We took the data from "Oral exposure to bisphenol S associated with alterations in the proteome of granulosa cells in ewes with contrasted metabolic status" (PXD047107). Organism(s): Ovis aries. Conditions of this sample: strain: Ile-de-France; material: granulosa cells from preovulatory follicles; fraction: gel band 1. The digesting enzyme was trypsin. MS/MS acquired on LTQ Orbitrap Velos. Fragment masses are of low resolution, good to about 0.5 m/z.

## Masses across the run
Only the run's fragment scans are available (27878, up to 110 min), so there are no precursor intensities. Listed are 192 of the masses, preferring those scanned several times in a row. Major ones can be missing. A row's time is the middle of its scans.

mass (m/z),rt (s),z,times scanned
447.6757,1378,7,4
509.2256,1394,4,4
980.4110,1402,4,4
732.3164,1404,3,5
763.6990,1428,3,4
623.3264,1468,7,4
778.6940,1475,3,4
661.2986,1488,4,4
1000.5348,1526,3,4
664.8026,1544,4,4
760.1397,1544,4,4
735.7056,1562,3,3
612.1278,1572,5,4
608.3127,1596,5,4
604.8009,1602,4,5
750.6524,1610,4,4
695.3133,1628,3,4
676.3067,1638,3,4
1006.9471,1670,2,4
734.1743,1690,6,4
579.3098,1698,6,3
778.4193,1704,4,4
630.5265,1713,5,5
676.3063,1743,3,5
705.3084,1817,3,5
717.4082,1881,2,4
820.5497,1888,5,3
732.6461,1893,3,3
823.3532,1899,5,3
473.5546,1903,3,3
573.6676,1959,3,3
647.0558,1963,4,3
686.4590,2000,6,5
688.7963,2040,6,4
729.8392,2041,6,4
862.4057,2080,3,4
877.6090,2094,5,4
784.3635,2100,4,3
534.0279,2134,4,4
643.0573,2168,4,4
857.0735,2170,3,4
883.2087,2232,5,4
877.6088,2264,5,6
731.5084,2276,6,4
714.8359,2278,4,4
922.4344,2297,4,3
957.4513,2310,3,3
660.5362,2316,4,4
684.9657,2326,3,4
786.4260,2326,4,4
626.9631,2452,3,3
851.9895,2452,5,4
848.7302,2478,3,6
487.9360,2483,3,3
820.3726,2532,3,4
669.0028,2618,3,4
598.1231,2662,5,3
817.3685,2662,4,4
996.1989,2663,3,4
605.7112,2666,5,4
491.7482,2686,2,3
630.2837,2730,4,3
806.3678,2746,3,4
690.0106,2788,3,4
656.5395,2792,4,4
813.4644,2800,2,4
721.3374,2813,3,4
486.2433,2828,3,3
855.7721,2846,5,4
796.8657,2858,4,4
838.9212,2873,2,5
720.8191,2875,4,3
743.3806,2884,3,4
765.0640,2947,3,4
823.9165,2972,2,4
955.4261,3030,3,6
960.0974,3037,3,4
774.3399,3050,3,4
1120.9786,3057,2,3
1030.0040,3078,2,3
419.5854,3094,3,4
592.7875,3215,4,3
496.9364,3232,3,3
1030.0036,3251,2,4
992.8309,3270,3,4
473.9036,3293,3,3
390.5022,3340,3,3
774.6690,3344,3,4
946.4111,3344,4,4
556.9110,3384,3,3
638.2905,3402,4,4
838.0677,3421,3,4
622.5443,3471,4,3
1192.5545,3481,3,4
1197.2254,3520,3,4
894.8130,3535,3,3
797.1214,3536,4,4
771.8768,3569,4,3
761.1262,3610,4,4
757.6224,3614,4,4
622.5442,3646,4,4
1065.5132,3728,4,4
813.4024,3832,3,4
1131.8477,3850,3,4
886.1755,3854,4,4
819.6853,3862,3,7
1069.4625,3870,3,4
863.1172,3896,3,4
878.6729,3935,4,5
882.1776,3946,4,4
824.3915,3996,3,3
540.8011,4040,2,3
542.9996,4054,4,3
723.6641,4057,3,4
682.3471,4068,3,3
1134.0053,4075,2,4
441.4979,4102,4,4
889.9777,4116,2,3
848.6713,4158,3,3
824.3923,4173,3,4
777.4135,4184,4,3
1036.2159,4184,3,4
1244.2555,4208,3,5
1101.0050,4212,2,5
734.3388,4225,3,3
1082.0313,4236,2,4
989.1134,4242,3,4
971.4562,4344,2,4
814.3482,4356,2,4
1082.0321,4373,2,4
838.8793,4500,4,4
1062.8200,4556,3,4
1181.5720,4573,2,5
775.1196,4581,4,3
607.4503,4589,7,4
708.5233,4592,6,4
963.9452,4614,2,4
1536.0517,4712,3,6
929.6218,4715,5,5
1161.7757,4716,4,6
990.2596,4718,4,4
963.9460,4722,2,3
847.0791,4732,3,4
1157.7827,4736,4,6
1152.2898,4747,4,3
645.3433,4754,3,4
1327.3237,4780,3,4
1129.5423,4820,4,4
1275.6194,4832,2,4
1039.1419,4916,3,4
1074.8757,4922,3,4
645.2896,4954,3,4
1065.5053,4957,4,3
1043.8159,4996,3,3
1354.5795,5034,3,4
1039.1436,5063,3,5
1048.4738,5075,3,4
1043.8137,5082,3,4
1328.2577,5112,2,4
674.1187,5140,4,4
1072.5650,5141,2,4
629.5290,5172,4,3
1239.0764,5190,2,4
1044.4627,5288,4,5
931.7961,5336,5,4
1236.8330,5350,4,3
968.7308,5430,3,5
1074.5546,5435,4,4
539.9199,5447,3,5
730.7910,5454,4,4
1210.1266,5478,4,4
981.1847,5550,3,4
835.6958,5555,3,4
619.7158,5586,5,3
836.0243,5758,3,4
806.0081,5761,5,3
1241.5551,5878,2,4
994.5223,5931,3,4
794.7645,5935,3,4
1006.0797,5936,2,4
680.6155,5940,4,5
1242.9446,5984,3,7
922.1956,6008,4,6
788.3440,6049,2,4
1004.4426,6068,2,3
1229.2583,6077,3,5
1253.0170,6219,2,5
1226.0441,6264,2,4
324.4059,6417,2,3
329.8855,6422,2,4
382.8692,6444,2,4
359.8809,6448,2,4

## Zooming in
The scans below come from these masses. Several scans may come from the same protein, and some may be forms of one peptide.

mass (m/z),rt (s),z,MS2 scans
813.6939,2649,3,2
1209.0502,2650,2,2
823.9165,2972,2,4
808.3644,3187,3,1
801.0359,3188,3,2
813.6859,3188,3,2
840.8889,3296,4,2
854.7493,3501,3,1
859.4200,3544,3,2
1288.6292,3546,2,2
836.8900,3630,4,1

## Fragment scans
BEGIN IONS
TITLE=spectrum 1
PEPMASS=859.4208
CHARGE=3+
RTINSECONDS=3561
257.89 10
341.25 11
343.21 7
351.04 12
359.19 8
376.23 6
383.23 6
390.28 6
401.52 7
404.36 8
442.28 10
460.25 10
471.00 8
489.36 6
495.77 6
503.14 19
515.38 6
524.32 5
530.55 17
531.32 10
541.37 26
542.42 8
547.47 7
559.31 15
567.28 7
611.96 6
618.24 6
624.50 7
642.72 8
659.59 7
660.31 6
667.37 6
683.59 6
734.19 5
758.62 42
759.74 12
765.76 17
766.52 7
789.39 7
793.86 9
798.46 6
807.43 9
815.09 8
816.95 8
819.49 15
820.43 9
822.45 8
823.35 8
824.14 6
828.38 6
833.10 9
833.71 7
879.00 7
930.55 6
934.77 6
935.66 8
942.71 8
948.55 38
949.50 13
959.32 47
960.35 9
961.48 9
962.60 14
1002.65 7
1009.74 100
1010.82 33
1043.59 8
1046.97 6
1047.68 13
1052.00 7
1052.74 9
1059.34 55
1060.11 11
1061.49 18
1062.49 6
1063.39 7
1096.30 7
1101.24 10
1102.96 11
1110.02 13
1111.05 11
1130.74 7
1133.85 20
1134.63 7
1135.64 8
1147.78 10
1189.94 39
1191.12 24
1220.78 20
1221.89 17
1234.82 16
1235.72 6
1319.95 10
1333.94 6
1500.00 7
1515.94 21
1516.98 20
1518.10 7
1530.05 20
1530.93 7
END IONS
Proposed peptide: TPC[+57.0215]TVTC[+57.0215]NIPVVSGK[+14.0157]EC[+57.0215]EEIIR (35%); TPC[+57.0215]TVTC[+57.0215]NIPVVSGKE[+14.0157]C[+57.0215]EEIIR (15%)
Localization is not certain.
Protein: Fibrinogen beta chain (JEQ12_007054, A0A836CUX2), if the peptide is right
Peak identities (first sequence): 341.25 b3-H2O, 359.19 b3, 401.52 y3, 442.28 b4-H2O, 460.25 b4, 530.55 y4, 541.37 b5-H2O, 542.42 b5-H2O 13C, 559.31 b5, 659.59 y5, 660.31 b6, 765.76 y13²⁺, 793.86 y20³⁺, 815.09 b15²⁺, 819.49 y6, 879.00 y15²⁺, 930.55 y7-H2O, 948.55 y7, 949.50 y7 13C, 959.32 y16²⁺, 1009.74 y17²⁺, 1047.68 b9, 1059.34 y18²⁺, 1110.02 y19²⁺, 1130.74 y9-NH3, 1147.78 y9, 1189.94 y20²⁺, 1234.82 y10, 1235.72 y10 13C, 1333.94 y11, 1530.05 y13, 1530.93 y13 13C

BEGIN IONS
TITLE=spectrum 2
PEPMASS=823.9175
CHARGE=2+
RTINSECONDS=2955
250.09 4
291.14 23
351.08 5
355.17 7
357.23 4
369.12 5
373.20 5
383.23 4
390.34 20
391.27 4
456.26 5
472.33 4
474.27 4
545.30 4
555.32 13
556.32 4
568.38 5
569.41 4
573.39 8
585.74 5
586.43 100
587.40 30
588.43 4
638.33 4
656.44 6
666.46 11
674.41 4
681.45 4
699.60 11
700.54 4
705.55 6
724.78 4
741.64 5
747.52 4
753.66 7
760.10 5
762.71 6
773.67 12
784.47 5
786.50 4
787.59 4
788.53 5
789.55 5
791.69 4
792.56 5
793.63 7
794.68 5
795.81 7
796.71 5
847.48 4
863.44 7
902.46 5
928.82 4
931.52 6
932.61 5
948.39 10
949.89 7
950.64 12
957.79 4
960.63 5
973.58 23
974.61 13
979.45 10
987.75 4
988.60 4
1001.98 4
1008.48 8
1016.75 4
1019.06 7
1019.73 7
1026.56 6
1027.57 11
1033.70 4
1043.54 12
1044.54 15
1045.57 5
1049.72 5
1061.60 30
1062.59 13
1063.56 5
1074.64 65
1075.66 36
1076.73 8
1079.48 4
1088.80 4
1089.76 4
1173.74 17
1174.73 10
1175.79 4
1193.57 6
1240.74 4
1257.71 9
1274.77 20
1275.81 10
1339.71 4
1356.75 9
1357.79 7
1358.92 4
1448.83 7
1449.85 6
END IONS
Proposed peptide: TPC[+71.0371]TVTC[+57.0215]NIPVVSGK (90%)
Protein: Fibrinogen beta chain (JEQ12_007054, A0A836CUX2)
Peak identities: 291.14 y3, 355.17 b3-H2O, 373.20 b3, 390.34 y4, 391.27 y4 13C, 456.26 b4-H2O, 472.33 y5-NH3, 474.27 b4, 545.30 a5, 555.32 b5-H2O, 556.32 b5-H2O 13C, 568.38 y6-H2O, 573.39 b5, 586.43 y6, 587.40 y6 13C, 656.44 b6-H2O, 674.41 b6, 681.45 y7-H2O, 699.60 y7, 700.54 y7 13C, 773.67 y14²⁺, 931.52 b8-NH3, 948.39 b8, 973.58 y9, 974.61 y9 13C, 1043.54 b9-H2O, 1044.54 b9-NH3, 1045.57 b9-NH3 13C, 1061.60 b9, 1062.59 b9 13C, 1074.64 y10, 1075.66 y10 13C, 1173.74 y11, 1174.73 y11 13C, 1240.74 b11-NH3, 1257.71 b11, 1274.77 y12, 1275.81 y12 13C, 1339.71 b12-NH3, 1356.75 b12, 1357.79 b12 13C, 1448.83 y13, 1449.85 y13 13C

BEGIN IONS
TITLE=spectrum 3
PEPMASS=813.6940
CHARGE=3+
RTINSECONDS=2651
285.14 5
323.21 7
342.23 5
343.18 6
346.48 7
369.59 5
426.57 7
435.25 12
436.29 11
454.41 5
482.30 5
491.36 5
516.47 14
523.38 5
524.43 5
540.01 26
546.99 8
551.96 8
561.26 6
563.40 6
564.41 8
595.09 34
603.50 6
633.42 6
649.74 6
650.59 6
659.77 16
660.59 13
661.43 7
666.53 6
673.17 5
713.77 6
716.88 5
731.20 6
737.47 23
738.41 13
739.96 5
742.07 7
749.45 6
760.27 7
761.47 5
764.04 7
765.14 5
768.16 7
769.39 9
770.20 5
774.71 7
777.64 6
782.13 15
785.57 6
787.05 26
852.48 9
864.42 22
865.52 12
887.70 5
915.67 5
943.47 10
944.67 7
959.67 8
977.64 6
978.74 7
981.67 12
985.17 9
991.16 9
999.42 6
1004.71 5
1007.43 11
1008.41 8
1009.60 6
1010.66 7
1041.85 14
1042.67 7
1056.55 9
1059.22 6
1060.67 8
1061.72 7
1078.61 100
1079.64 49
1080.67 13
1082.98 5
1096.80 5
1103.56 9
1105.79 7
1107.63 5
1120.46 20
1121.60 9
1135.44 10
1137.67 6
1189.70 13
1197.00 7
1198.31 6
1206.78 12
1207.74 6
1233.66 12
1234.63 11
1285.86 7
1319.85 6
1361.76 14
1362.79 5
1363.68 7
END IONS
Proposed peptide: NGGETSEM[+15.9949]YLIQPEDSSKPYR + a sodium ion in place of a proton (+21.982 Da) (site open) (90%)
Protein: Fibrinogen beta chain (JEQ12_007054, A0A836CUX2)
Peak identities: 435.25 y3, 540.01 y9²⁺, 563.40 y4, 595.09 y10-H2O²⁺, 650.59 y5, 737.47 y6, 738.41 y6 13C, 852.48 y7, 981.67 y8, 991.16 y16²⁺, 1007.43 b9, 1008.41 b9 13C, 1041.85 y17²⁺, 1078.61 y9, 1079.64 y9 13C, 1120.46 b10, 1121.60 b10 13C, 1206.78 y10, 1207.74 y10 13C, 1233.66 b11, 1234.63 b11 13C, 1319.85 y11, 1361.76 b12, 1362.79 b12 13C

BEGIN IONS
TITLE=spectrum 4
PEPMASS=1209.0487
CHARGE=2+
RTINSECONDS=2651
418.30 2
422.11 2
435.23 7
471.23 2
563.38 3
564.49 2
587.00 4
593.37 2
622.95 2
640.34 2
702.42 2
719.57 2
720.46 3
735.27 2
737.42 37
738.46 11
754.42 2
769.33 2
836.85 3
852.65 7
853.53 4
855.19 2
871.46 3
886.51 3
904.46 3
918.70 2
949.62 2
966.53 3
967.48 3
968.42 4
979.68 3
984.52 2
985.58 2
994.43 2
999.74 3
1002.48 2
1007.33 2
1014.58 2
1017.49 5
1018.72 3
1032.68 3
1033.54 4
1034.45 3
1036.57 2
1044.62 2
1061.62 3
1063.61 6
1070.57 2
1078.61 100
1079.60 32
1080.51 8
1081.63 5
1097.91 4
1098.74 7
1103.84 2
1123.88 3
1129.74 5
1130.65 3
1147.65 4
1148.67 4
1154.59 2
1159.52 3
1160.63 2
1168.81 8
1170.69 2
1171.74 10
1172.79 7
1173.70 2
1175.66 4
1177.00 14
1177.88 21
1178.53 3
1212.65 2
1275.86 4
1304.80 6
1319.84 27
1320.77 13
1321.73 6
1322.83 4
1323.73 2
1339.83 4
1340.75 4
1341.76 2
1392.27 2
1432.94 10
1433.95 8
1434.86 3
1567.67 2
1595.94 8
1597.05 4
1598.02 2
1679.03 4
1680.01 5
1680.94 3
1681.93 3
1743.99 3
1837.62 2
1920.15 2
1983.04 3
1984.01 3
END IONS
Against scan 3, this peptide measures about 21.98 Da lighter. The peaks in common include that scan's y3, y4, y6, y7, y9 and y11. Shifted by that mass: scan 3's b10 to 1098.74, b12 to 1339.83.
Proposed peptide: NGGETSEM[+15.9949]YLIQPEDSSKPYR (99%)
Protein: Fibrinogen beta chain (JEQ12_007054, A0A836CUX2)
Peak identities: 418.30 y3-NH3, 435.23 y3, 563.38 y4, 719.57 y6-H2O, 720.46 y6-NH3, 737.42 y6, 738.46 y6 13C, 852.65 y7, 853.53 y7 13C, 967.48 b9-H2O, 968.42 b9-NH3, 1061.62 y9-NH3, 1078.61 y9, 1079.60 y9 13C, 1098.74 b10, 1123.88 y19²⁺, 1319.84 y11, 1320.77 y11 13C, 1339.83 b12, 1432.94 y12, 1433.95 y12 13C, 1595.94 y13, 1597.05 y13 13C, 1983.04 b18, 1984.01 b18 13C

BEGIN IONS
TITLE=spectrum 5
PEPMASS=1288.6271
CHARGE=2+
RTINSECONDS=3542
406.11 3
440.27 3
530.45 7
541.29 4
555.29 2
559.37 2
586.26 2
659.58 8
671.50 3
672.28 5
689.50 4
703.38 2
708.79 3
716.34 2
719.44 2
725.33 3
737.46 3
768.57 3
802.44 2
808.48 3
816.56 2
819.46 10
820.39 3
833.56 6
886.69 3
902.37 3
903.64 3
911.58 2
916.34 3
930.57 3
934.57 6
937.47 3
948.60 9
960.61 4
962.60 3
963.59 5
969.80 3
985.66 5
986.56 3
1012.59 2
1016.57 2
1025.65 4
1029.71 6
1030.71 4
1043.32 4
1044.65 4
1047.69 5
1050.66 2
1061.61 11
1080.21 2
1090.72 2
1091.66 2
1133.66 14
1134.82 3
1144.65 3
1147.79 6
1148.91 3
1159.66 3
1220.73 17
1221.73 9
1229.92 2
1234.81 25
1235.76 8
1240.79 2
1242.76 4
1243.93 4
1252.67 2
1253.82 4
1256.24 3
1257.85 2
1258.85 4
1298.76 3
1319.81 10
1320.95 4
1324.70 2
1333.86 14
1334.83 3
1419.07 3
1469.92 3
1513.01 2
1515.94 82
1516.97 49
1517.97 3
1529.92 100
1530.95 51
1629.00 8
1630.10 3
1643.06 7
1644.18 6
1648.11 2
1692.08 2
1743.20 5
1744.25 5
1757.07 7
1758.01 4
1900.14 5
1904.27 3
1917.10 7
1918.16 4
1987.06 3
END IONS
Proposed peptide: TPC[+57.0215]TVTC[+57.0215]NIPVVSGK[+14.0157]EC[+57.0215]EEIIR (65%); TPC[+57.0215]TVTC[+57.0215]NIPVVSGKE[+14.0157]C[+57.0215]EEIIR (15%)
Localization is not certain.
Protein: Fibrinogen beta chain (JEQ12_007054, A0A836CUX2), if the peptide is right
Peak identities (first sequence): 530.45 y4, 559.37 b5, 659.58 y5, 819.46 y6, 930.57 y7-H2O, 934.57 b8, 948.60 y7, 1029.71 b9-H2O, 1047.69 b9, 1090.72 y8, 1144.65 b10, 1147.79 y9, 1148.91 y9 13C, 1234.81 y10, 1235.76 y10 13C, 1324.70 b12-H2O, 1333.86 y11, 1334.83 y11 13C, 1469.92 b14-NH3, 1513.01 y13-NH3, 1529.92 y13, 1530.95 y13 13C, 1629.00 b15, 1630.10 b15 13C, 1643.06 y14, 1644.18 y14 13C, 1757.07 y15, 1758.01 b16, 1917.10 y16

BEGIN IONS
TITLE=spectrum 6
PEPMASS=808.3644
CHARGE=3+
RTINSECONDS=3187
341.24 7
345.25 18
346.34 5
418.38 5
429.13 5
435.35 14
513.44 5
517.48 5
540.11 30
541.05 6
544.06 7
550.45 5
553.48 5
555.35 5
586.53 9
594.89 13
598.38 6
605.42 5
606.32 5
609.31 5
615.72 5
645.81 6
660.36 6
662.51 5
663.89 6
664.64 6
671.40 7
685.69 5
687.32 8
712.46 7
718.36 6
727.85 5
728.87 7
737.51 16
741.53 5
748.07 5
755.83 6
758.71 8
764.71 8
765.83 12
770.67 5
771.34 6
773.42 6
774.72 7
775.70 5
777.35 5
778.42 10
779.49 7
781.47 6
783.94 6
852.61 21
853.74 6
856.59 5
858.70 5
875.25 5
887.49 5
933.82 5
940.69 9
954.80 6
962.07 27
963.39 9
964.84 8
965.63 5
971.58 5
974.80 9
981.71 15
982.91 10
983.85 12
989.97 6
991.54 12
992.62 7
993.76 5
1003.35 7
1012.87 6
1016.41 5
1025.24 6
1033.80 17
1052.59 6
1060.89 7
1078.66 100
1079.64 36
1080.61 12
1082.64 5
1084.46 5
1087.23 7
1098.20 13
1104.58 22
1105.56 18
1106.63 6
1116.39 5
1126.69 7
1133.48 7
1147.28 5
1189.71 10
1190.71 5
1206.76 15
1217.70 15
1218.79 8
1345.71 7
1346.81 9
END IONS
Against scan 3, this peptide measures about 15.99 Da lighter. The peaks in common include scan 3's y3, y6, y7, y8, y9, y9²⁺ and y10. Shifted by that mass, divided by the ion's charge: scan 3's b9 to 991.54, b10 to 1104.58, b11 to 1217.70, b12 to 1345.71, y17²⁺ to 1033.80.
Proposed peptide: NGGETSEMYLIQPEDSSKPYR, carrying a sodium ion in place of a proton (+21.982 Da) at an undetermined site (90%)
Protein: Fibrinogen beta chain (JEQ12_007054, A0A836CUX2)
Peak identities: 341.24 b4-NH3, 435.35 y3, 540.11 y9²⁺, 737.51 y6, 852.61 y7, 853.74 y7 13C, 981.71 y8, 991.54 b9, 992.62 b9 13C, 1033.80 y17²⁺, 1078.66 y9, 1079.64 y9 13C, 1098.20 y18²⁺, 1104.58 b10, 1105.56 b10 13C, 1126.69 y19²⁺, 1189.71 y10-NH3 or a11, 1206.76 y10, 1217.70 b11, 1218.79 b11 13C, 1345.71 b12

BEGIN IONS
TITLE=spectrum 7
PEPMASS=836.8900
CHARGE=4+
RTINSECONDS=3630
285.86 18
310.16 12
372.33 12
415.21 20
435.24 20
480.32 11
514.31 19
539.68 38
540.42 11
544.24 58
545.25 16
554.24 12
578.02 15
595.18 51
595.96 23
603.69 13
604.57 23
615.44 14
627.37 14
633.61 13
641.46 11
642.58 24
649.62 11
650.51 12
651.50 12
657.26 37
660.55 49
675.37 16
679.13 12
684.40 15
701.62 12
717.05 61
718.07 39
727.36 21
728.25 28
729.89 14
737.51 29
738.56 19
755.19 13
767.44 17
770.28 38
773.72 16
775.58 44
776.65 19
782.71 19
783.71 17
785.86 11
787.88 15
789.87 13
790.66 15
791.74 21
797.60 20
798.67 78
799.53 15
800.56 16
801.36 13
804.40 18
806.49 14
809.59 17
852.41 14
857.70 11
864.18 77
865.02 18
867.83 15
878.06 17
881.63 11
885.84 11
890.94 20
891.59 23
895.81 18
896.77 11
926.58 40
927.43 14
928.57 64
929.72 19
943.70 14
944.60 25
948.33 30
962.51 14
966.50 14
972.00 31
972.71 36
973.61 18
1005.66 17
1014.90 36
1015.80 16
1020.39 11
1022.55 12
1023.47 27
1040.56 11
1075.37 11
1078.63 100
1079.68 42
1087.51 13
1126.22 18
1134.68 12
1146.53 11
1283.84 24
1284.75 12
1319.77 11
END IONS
Proposed peptide: unknown

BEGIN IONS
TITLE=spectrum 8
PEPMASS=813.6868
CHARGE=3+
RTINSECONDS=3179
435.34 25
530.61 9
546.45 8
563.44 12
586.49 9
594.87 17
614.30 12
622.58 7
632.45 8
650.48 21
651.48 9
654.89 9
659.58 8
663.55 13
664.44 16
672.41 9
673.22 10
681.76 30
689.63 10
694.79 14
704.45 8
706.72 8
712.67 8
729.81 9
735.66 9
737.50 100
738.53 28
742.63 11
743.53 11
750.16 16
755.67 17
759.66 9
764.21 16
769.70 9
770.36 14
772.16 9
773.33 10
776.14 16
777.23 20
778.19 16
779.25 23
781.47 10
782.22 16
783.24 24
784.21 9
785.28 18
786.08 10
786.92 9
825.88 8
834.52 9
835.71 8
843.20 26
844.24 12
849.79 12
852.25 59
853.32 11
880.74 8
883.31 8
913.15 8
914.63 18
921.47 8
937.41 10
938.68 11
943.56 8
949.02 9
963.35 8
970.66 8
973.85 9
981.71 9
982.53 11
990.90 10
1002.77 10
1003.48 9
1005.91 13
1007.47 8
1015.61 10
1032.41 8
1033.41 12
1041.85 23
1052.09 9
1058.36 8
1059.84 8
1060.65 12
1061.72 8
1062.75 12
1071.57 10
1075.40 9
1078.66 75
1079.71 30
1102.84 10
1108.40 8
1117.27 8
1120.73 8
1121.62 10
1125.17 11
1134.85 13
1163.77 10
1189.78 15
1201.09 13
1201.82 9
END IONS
Relative to scan 6, the neutral mass is about 15.97 Da heavier. Recurring here: that scan's y3, y6 and y9. Shifted by that mass, divided by the ion's charge: that scan's b9 to 1007.47, y17²⁺ to 1041.85, y19²⁺ to 1134.85.
Proposed peptide: NGGETSEMYLIQPEDSSKPYR with a calcium ion in place of two protons (+37.947 Da) (unlocalised) (90%)
Protein: Fibrinogen beta chain (JEQ12_007054, A0A836CUX2)
Peak identities: 435.34 y3, 563.44 y4, 632.45 y5-H2O, 650.48 y5, 651.48 y5 13C, 681.76 b12²⁺, 737.50 y6, 738.53 y6 13C, 834.52 y7-H2O, 852.25 b15²⁺, 1007.47 b9, 1041.85 y17²⁺, 1078.66 y9, 1079.71 y9 13C, 1134.85 y19²⁺

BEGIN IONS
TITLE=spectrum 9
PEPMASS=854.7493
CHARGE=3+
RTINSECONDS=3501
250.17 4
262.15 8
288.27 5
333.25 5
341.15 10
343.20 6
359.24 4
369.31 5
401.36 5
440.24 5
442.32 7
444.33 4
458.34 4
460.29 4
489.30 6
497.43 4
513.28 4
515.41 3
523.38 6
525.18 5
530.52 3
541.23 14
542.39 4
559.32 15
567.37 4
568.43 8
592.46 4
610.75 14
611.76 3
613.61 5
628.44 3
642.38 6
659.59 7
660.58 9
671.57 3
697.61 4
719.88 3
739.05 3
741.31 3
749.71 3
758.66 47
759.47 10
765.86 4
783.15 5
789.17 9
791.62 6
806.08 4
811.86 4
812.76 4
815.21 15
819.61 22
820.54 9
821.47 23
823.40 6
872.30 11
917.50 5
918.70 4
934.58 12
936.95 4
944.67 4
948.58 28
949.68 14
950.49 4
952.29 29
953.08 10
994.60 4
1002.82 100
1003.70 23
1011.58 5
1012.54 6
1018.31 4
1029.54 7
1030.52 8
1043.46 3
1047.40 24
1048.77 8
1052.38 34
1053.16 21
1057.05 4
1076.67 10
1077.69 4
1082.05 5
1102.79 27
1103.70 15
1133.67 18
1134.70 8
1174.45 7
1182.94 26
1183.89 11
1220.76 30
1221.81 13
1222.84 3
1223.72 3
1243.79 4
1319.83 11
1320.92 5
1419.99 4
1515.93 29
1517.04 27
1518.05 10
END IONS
Proposed peptide: TPC[+57.0215]TVTC[+57.0215]NIPVVSGKEC[+57.0215]EEIIR (99%)
Protein: Fibrinogen beta chain (JEQ12_007054, A0A836CUX2)
Peak identities: 288.27 y2, 341.15 b3-H2O, 359.24 b3, 401.36 y3, 442.32 b4-H2O, 460.29 b4, 530.52 y4, 541.23 b5-H2O, 542.39 b5-H2O 13C, 559.32 b5, 659.59 y5, 660.58 y11²⁺ or b6, 758.66 y13²⁺, 789.17 y20³⁺, 815.21 y14²⁺, 819.61 y6, 821.47 y21³⁺, 872.30 y15²⁺, 917.50 b8-NH3, 934.58 b8, 948.58 y7, 949.68 y7 13C, 952.29 y16²⁺, 1002.82 y17²⁺, 1029.54 b9-H2O, 1030.52 b9-NH3, 1047.40 b9, 1052.38 y18²⁺, 1076.67 y8, 1077.69 y8 13C, 1102.79 y19²⁺, 1133.67 y9, 1134.70 y9 13C, 1182.94 y20²⁺, 1220.76 y10, 1221.81 y10 13C, 1243.79 b11, 1319.83 y11, 1320.92 y11 13C, 1515.93 y13, 1517.04 y13 13C

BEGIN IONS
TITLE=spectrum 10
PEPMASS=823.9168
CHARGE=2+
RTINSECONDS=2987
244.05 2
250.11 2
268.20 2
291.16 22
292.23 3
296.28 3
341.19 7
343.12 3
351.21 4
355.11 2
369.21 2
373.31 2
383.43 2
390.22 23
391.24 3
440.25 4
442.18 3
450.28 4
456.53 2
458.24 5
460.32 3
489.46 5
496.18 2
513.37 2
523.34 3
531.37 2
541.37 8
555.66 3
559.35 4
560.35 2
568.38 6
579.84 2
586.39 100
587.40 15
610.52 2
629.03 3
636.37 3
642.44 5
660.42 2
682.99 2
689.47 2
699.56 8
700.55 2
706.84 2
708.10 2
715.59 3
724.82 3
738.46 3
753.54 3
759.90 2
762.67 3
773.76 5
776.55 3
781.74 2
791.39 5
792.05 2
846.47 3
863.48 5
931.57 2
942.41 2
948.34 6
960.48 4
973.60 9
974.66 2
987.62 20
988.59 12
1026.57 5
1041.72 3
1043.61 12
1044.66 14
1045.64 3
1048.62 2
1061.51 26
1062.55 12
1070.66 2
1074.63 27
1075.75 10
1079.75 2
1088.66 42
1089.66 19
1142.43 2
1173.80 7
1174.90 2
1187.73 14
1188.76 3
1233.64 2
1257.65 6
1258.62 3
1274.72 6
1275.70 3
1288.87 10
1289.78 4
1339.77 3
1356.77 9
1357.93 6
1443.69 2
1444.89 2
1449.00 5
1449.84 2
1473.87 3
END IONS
Same precursor as scan 2. A modification may sit on another residue here, which would move the fragments between the two sites. Shared peaks include that scan's b9, b11, b12, y3, y4, y6 and y7.
Proposed peptide: TPC[+57.0215]TVTC[+71.0371]NIPVVSGK (75%)
Protein: Fibrinogen beta chain (JEQ12_007054, A0A836CUX2), if the peptide is right
Peak identities: 291.16 y3, 341.19 b3-H2O, 390.22 y4, 391.24 y4 13C, 442.18 b4-H2O, 460.32 b4, 489.46 y5, 531.37 a5, 541.37 b5-H2O, 559.35 b5, 568.38 y6-H2O, 586.39 y6, 587.40 y6 13C, 642.44 b6-H2O, 660.42 b6, 699.56 y7, 700.55 y7 13C, 987.62 y9, 988.59 y9 13C, 1043.61 b9-H2O, 1044.66 b9-NH3, 1045.64 b9-NH3 13C, 1061.51 b9, 1062.55 b9 13C, 1070.66 y10-H2O, 1088.66 y10, 1089.66 y10 13C, 1187.73 y11, 1188.76 y11 13C, 1257.65 b11, 1258.62 b11 13C, 1288.87 y12, 1289.78 y12 13C, 1339.77 b12-NH3, 1356.77 b12, 1357.93 b12 13C, 1443.69 b13, 1444.89 b13 13C

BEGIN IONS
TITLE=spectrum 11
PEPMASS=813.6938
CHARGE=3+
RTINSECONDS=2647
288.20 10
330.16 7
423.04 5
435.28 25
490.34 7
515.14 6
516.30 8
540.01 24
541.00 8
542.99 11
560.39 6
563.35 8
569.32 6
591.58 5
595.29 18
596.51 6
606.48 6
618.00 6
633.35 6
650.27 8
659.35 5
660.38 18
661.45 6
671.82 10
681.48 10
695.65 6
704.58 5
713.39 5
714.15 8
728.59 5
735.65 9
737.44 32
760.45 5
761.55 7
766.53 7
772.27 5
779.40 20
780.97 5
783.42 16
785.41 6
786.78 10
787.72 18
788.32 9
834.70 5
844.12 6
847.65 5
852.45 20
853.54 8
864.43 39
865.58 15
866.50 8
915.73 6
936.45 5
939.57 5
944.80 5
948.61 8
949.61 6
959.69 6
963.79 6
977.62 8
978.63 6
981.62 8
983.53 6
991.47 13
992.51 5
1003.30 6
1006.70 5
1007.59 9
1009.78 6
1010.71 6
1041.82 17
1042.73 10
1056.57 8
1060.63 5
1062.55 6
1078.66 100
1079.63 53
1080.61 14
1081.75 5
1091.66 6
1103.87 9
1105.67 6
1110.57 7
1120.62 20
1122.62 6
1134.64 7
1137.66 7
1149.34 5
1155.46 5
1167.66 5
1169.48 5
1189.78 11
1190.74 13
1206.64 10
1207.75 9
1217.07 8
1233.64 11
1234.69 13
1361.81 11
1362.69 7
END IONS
Same precursor as scan 3 and at about the same time. The peaks in common include scan 3's y4, y6, y7, y8, y9, y9²⁺, y10 and y17²⁺.
Proposed peptide: NGGETSEM[+15.9949]YLIQPEDSSKPYR with a sodium ion in place of a proton (+21.982 Da) (unlocalised) (90%)
Protein: Fibrinogen beta chain (JEQ12_007054, A0A836CUX2)
Peak identities: 435.28 y3, 540.01 y9²⁺, 563.35 y4, 660.38 y11²⁺, 681.48 b12²⁺, 737.44 y6, 852.45 y7, 853.54 y7 13C, 981.62 y8, 1041.82 y17²⁺, 1060.63 y9-H2O, 1078.66 y9, 1079.63 y9 13C, 1120.62 b10, 1134.64 y19²⁺, 1206.64 y10, 1207.75 y10 13C, 1233.64 b11

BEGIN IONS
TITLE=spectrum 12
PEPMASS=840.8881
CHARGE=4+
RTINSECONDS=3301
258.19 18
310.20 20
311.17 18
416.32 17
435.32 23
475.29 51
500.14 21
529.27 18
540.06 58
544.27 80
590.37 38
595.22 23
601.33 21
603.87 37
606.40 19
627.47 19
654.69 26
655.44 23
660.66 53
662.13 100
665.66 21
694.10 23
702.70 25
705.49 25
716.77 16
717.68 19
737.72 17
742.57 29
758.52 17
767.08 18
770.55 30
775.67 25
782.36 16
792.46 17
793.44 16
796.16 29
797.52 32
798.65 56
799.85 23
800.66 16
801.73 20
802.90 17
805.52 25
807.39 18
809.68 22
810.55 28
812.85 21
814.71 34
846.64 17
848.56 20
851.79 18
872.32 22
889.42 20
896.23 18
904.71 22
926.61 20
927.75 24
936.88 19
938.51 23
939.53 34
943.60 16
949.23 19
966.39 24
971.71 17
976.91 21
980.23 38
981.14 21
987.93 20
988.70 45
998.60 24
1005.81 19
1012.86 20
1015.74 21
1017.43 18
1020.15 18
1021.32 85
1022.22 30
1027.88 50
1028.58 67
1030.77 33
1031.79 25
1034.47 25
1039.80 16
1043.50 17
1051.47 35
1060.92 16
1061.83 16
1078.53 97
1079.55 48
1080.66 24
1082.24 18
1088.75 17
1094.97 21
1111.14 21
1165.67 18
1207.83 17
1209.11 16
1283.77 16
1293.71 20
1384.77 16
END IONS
Relative to scan 3, the neutral mass is about 921.46 Da heavier. The peaks in common include that scan's y3, y9 and y9²⁺.
Proposed peptide: EC[+71.0371]EEIIRNGGETSEM[+15.9949]YLIQPEDSSKPYR (70%)
Protein: Fibrinogen beta chain (JEQ12_007054, A0A836CUX2), if the peptide is right
Peak identities: 435.32 y3, 540.06 y9²⁺, 544.27 b4-H2O, 603.87 y10²⁺, 660.66 y11²⁺, 798.65 y13²⁺, 872.32 y14²⁺, 980.23 y16²⁺, 1021.32 b17²⁺, 1030.77 y17²⁺, 1078.53 y9, 1079.55 y9 13C, 1094.97 y18²⁺, 1209.11 y21²⁺

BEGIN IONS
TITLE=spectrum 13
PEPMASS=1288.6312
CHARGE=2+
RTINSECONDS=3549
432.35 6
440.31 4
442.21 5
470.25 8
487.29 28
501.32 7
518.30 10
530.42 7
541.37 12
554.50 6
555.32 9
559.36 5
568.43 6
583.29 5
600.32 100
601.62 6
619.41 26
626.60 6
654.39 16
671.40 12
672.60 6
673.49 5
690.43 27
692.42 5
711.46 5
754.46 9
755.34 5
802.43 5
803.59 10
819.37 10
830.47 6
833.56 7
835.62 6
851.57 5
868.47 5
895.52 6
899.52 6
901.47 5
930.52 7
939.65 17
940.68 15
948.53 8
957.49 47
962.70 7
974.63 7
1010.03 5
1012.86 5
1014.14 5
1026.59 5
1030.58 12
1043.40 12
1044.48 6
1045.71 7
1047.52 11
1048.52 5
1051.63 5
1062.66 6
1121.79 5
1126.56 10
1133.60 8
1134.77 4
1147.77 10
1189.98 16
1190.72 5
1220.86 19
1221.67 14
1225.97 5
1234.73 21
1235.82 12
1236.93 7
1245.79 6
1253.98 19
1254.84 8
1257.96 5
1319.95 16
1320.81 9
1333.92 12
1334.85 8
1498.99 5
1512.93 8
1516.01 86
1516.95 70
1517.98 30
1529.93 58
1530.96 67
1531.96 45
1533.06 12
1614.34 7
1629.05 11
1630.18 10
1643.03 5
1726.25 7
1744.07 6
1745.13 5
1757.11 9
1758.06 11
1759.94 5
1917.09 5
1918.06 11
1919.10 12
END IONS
Against scan 9, this peptide measures about 14.02 Da heavier. The peaks in common include scan 9's b5, y4, y6, y9, y10, y11 and y13. Moved by the same mass, divided by the ion's charge: scan 9's b11 to 1257.96, y20²⁺ to 1189.98.
Proposed peptide: TPC[+57.0215]TVTC[+71.0371]NIPVVSGKEC[+57.0215]EEIIR (70%)
Protein: Fibrinogen beta chain (JEQ12_007054, A0A836CUX2), if the peptide is right
Peak identities: 432.35 a4, 530.42 y4, 541.37 b5-H2O, 559.36 b5, 819.37 y6, 1133.60 y9, 1134.77 y9 13C, 1189.98 y20²⁺, 1220.86 y10, 1221.67 y10 13C, 1257.96 b11, 1319.95 y11, 1320.81 y11 13C, 1498.99 y13-NH3, 1516.01 y13, 1516.95 y13 13C, 1629.05 y14 or b15, 1758.06 b16, 1917.09 y16, 1918.06 b17, 1919.10 b17 13C

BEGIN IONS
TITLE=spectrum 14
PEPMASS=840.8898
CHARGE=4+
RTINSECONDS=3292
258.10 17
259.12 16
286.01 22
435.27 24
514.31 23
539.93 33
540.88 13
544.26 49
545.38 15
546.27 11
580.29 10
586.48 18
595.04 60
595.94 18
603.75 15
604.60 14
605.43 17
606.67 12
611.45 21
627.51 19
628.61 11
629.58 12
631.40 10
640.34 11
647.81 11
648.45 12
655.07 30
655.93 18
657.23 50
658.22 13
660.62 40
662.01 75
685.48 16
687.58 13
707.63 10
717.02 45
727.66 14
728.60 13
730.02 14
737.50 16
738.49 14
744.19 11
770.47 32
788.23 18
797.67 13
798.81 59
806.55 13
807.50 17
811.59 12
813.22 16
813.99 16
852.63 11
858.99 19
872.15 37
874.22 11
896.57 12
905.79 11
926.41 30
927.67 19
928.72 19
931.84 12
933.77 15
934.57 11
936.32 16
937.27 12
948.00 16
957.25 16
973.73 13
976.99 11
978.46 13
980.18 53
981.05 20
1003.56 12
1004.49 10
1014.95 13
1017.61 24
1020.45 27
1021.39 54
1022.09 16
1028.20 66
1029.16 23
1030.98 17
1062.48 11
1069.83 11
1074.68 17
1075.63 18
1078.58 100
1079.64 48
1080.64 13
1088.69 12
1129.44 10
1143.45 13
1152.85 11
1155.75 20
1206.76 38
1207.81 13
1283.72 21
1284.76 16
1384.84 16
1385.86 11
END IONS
Compared with scan 4, the neutral mass is about 943.45 Da heavier. Shared peaks include scan 4's y3, y6 and y9.
Proposed peptide: E[+14.0157]C[+57.0215]EEIIRNGGETSEM[+15.9949]YLIQPEDSSKPYR (50%); EC[+57.0215]EE[+14.0157]IIRNGGETSEM[+15.9949]YLIQPEDSSKPYR (20%); EC[+57.0215]E[+14.0157]EIIRNGGETSEM[+15.9949]YLIQPEDSSKPYR (20%)
Localization is not certain.
Protein: Fibrinogen beta chain (JEQ12_007054, A0A836CUX2)
Peak identities (first sequence): 435.27 y3, 539.93 y9²⁺, 544.26 b4-H2O, 545.38 b4-H2O 13C, 657.23 b5-H2O, 658.22 b5-H2O 13C, 660.62 y11²⁺, 717.02 y12²⁺, 737.50 y6, 770.47 b6-H2O, 872.15 y14²⁺, 926.41 b7-H2O, 980.18 y16²⁺, 1021.39 b17²⁺, 1078.58 y9, 1079.64 y9 13C, 1206.76 y10, 1207.81 y10 13C

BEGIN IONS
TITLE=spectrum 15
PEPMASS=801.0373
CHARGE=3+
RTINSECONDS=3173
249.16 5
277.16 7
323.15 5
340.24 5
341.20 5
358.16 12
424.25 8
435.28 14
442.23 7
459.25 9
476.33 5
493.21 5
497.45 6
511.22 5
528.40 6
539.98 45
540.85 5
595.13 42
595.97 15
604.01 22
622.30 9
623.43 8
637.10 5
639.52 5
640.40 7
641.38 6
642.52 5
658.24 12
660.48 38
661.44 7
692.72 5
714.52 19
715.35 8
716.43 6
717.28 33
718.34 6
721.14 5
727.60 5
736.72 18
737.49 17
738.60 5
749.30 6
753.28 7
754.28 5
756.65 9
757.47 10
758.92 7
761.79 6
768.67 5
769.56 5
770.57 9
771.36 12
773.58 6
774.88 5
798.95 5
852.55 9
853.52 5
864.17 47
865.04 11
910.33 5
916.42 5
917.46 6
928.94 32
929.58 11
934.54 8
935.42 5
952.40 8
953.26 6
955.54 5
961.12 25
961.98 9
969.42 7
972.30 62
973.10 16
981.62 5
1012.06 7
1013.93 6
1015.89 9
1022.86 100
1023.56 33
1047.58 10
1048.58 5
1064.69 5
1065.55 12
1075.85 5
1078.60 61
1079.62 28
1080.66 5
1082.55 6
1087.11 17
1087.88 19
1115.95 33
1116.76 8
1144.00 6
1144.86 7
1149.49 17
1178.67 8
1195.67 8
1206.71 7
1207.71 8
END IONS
Compared with scan 4, this peptide measures about 15.99 Da lighter. The peaks in common include that scan's y3, y7 and y9. Moved by the same mass, divided by the ion's charge: that scan's b10 to 1082.55, y19²⁺ to 1115.95.
Proposed peptide: NGGETSEMYLIQPEDSSKPYR (99%)
Protein: Fibrinogen beta chain (JEQ12_007054, A0A836CUX2)
Peak identities: 341.20 b4-NH3, 358.16 b4, 435.28 y3, 442.23 b5-NH3, 459.25 b5, 539.98 y9²⁺, 604.01 y10²⁺, 658.24 b7-NH3, 660.48 y11²⁺, 717.28 y12²⁺, 852.55 y7, 853.52 y7 13C, 864.17 y14²⁺, 928.94 y15²⁺, 952.40 b9-NH3, 953.26 b9-NH3 13C, 969.42 b9, 972.30 y16²⁺, 981.62 y8, 1022.86 y17²⁺, 1023.56 b19-H2O²⁺, 1078.60 y9, 1079.62 y9 13C, 1082.55 b10, 1087.11 y18²⁺, 1115.95 y19²⁺, 1195.67 b11, 1206.71 y10

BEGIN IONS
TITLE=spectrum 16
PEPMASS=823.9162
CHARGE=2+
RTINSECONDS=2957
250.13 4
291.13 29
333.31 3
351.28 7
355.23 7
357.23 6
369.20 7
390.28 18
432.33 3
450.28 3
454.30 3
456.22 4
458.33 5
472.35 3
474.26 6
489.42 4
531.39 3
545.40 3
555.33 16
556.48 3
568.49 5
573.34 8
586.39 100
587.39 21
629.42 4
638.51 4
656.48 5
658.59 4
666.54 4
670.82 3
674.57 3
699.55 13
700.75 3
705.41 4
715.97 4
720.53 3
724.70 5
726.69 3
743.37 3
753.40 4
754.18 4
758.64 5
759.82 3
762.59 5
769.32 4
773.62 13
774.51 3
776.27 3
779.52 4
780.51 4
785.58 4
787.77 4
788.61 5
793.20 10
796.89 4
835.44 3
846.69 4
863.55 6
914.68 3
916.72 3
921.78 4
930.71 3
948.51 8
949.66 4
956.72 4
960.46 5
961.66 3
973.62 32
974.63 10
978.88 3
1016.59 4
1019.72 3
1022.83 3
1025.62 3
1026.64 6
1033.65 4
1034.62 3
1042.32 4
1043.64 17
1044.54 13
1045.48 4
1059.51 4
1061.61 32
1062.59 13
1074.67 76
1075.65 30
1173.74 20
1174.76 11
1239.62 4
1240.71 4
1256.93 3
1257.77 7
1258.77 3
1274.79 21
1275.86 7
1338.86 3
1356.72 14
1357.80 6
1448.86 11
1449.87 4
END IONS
The same precursor as scan 2 and at about the same time. Recurring here: scan 2's y6, y7, y9, y10, y11, y12, y13 and y14²⁺.
Proposed peptide: TPC[+71.0371]TVTC[+57.0215]NIPVVSGK (90%)
Protein: Fibrinogen beta chain (JEQ12_007054, A0A836CUX2)
Peak identities: 291.13 y3, 355.23 b3-H2O, 390.28 y4, 456.22 b4-H2O, 472.35 y5-NH3, 474.26 b4, 489.42 y5, 545.40 a5, 555.33 b5-H2O, 556.48 b5-H2O 13C, 568.49 y6-H2O, 573.34 b5, 586.39 y6, 587.39 y6 13C, 656.48 b6-H2O, 699.55 y7, 773.62 y14²⁺, 948.51 b8, 949.66 b8 13C, 973.62 y9, 974.63 y9 13C, 1043.64 b9-H2O, 1061.61 b9, 1062.59 b9 13C, 1074.67 y10, 1075.65 y10 13C, 1173.74 y11, 1174.76 y11 13C, 1239.62 b11-H2O, 1274.79 y12, 1275.86 y12 13C, 1356.72 b12, 1357.80 b12 13C, 1448.86 y13, 1449.87 y13 13C

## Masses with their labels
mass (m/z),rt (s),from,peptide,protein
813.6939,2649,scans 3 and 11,NGGETSEM[+15.9949]YLIQPEDSSKPYR with a sodium ion in place of a proton (+21.982 Da); the site is not settled,Fibrinogen beta chain (A0A836CUX2)
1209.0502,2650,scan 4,NGGETSEM[+15.9949]YLIQPEDSSKPYR,Fibrinogen beta chain (A0A836CUX2)
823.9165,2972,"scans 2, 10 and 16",TPC[+71.0371]TVTC[+57.0215]NIPVVSGK,Fibrinogen beta chain (A0A836CUX2)
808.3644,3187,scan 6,"NGGETSEMYLIQPEDSSKPYR plus a sodium ion in place of a proton (+21.982 Da), site not determined",Fibrinogen beta chain (A0A836CUX2)
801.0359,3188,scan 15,NGGETSEMYLIQPEDSSKPYR,Fibrinogen beta chain (A0A836CUX2)
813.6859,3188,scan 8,"NGGETSEMYLIQPEDSSKPYR and a calcium ion in place of two protons (+37.947 Da), position not fixed by the fragments",Fibrinogen beta chain (A0A836CUX2)
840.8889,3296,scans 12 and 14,EC[+71.0371]EEIIRNGGETSEM[+15.9949]YLIQPEDSSKPYR (uncertain),"Fibrinogen beta chain (A0A836CUX2), if the peptide is right"
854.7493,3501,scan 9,TPC[+57.0215]TVTC[+57.0215]NIPVVSGKEC[+57.0215]EEIIR,Fibrinogen beta chain (A0A836CUX2)
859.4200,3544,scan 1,TPC[+57.0215]TVTC[+57.0215]NIPVVSGK[+14.0157]EC[+57.0215]EEIIR (only a guess),"Fibrinogen beta chain (A0A836CUX2), if the peptide is right"
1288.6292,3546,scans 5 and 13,TPC[+57.0215]TVTC[+71.0371]NIPVVSGKEC[+57.0215]EEIIR (uncertain),"Fibrinogen beta chain (A0A836CUX2), if the peptide is right"
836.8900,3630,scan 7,unassigned,-

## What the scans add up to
- Scans 2, 3, 4, 6, 8, 9, 11, 14, 15 and 16: 4 peptides of Fibrinogen beta chain (JEQ12_007054, A0A836CUX2). These scans cover residues 228-270 of its 494 residues. Scans 1, 5, 10, 12 and 13 may belong here too.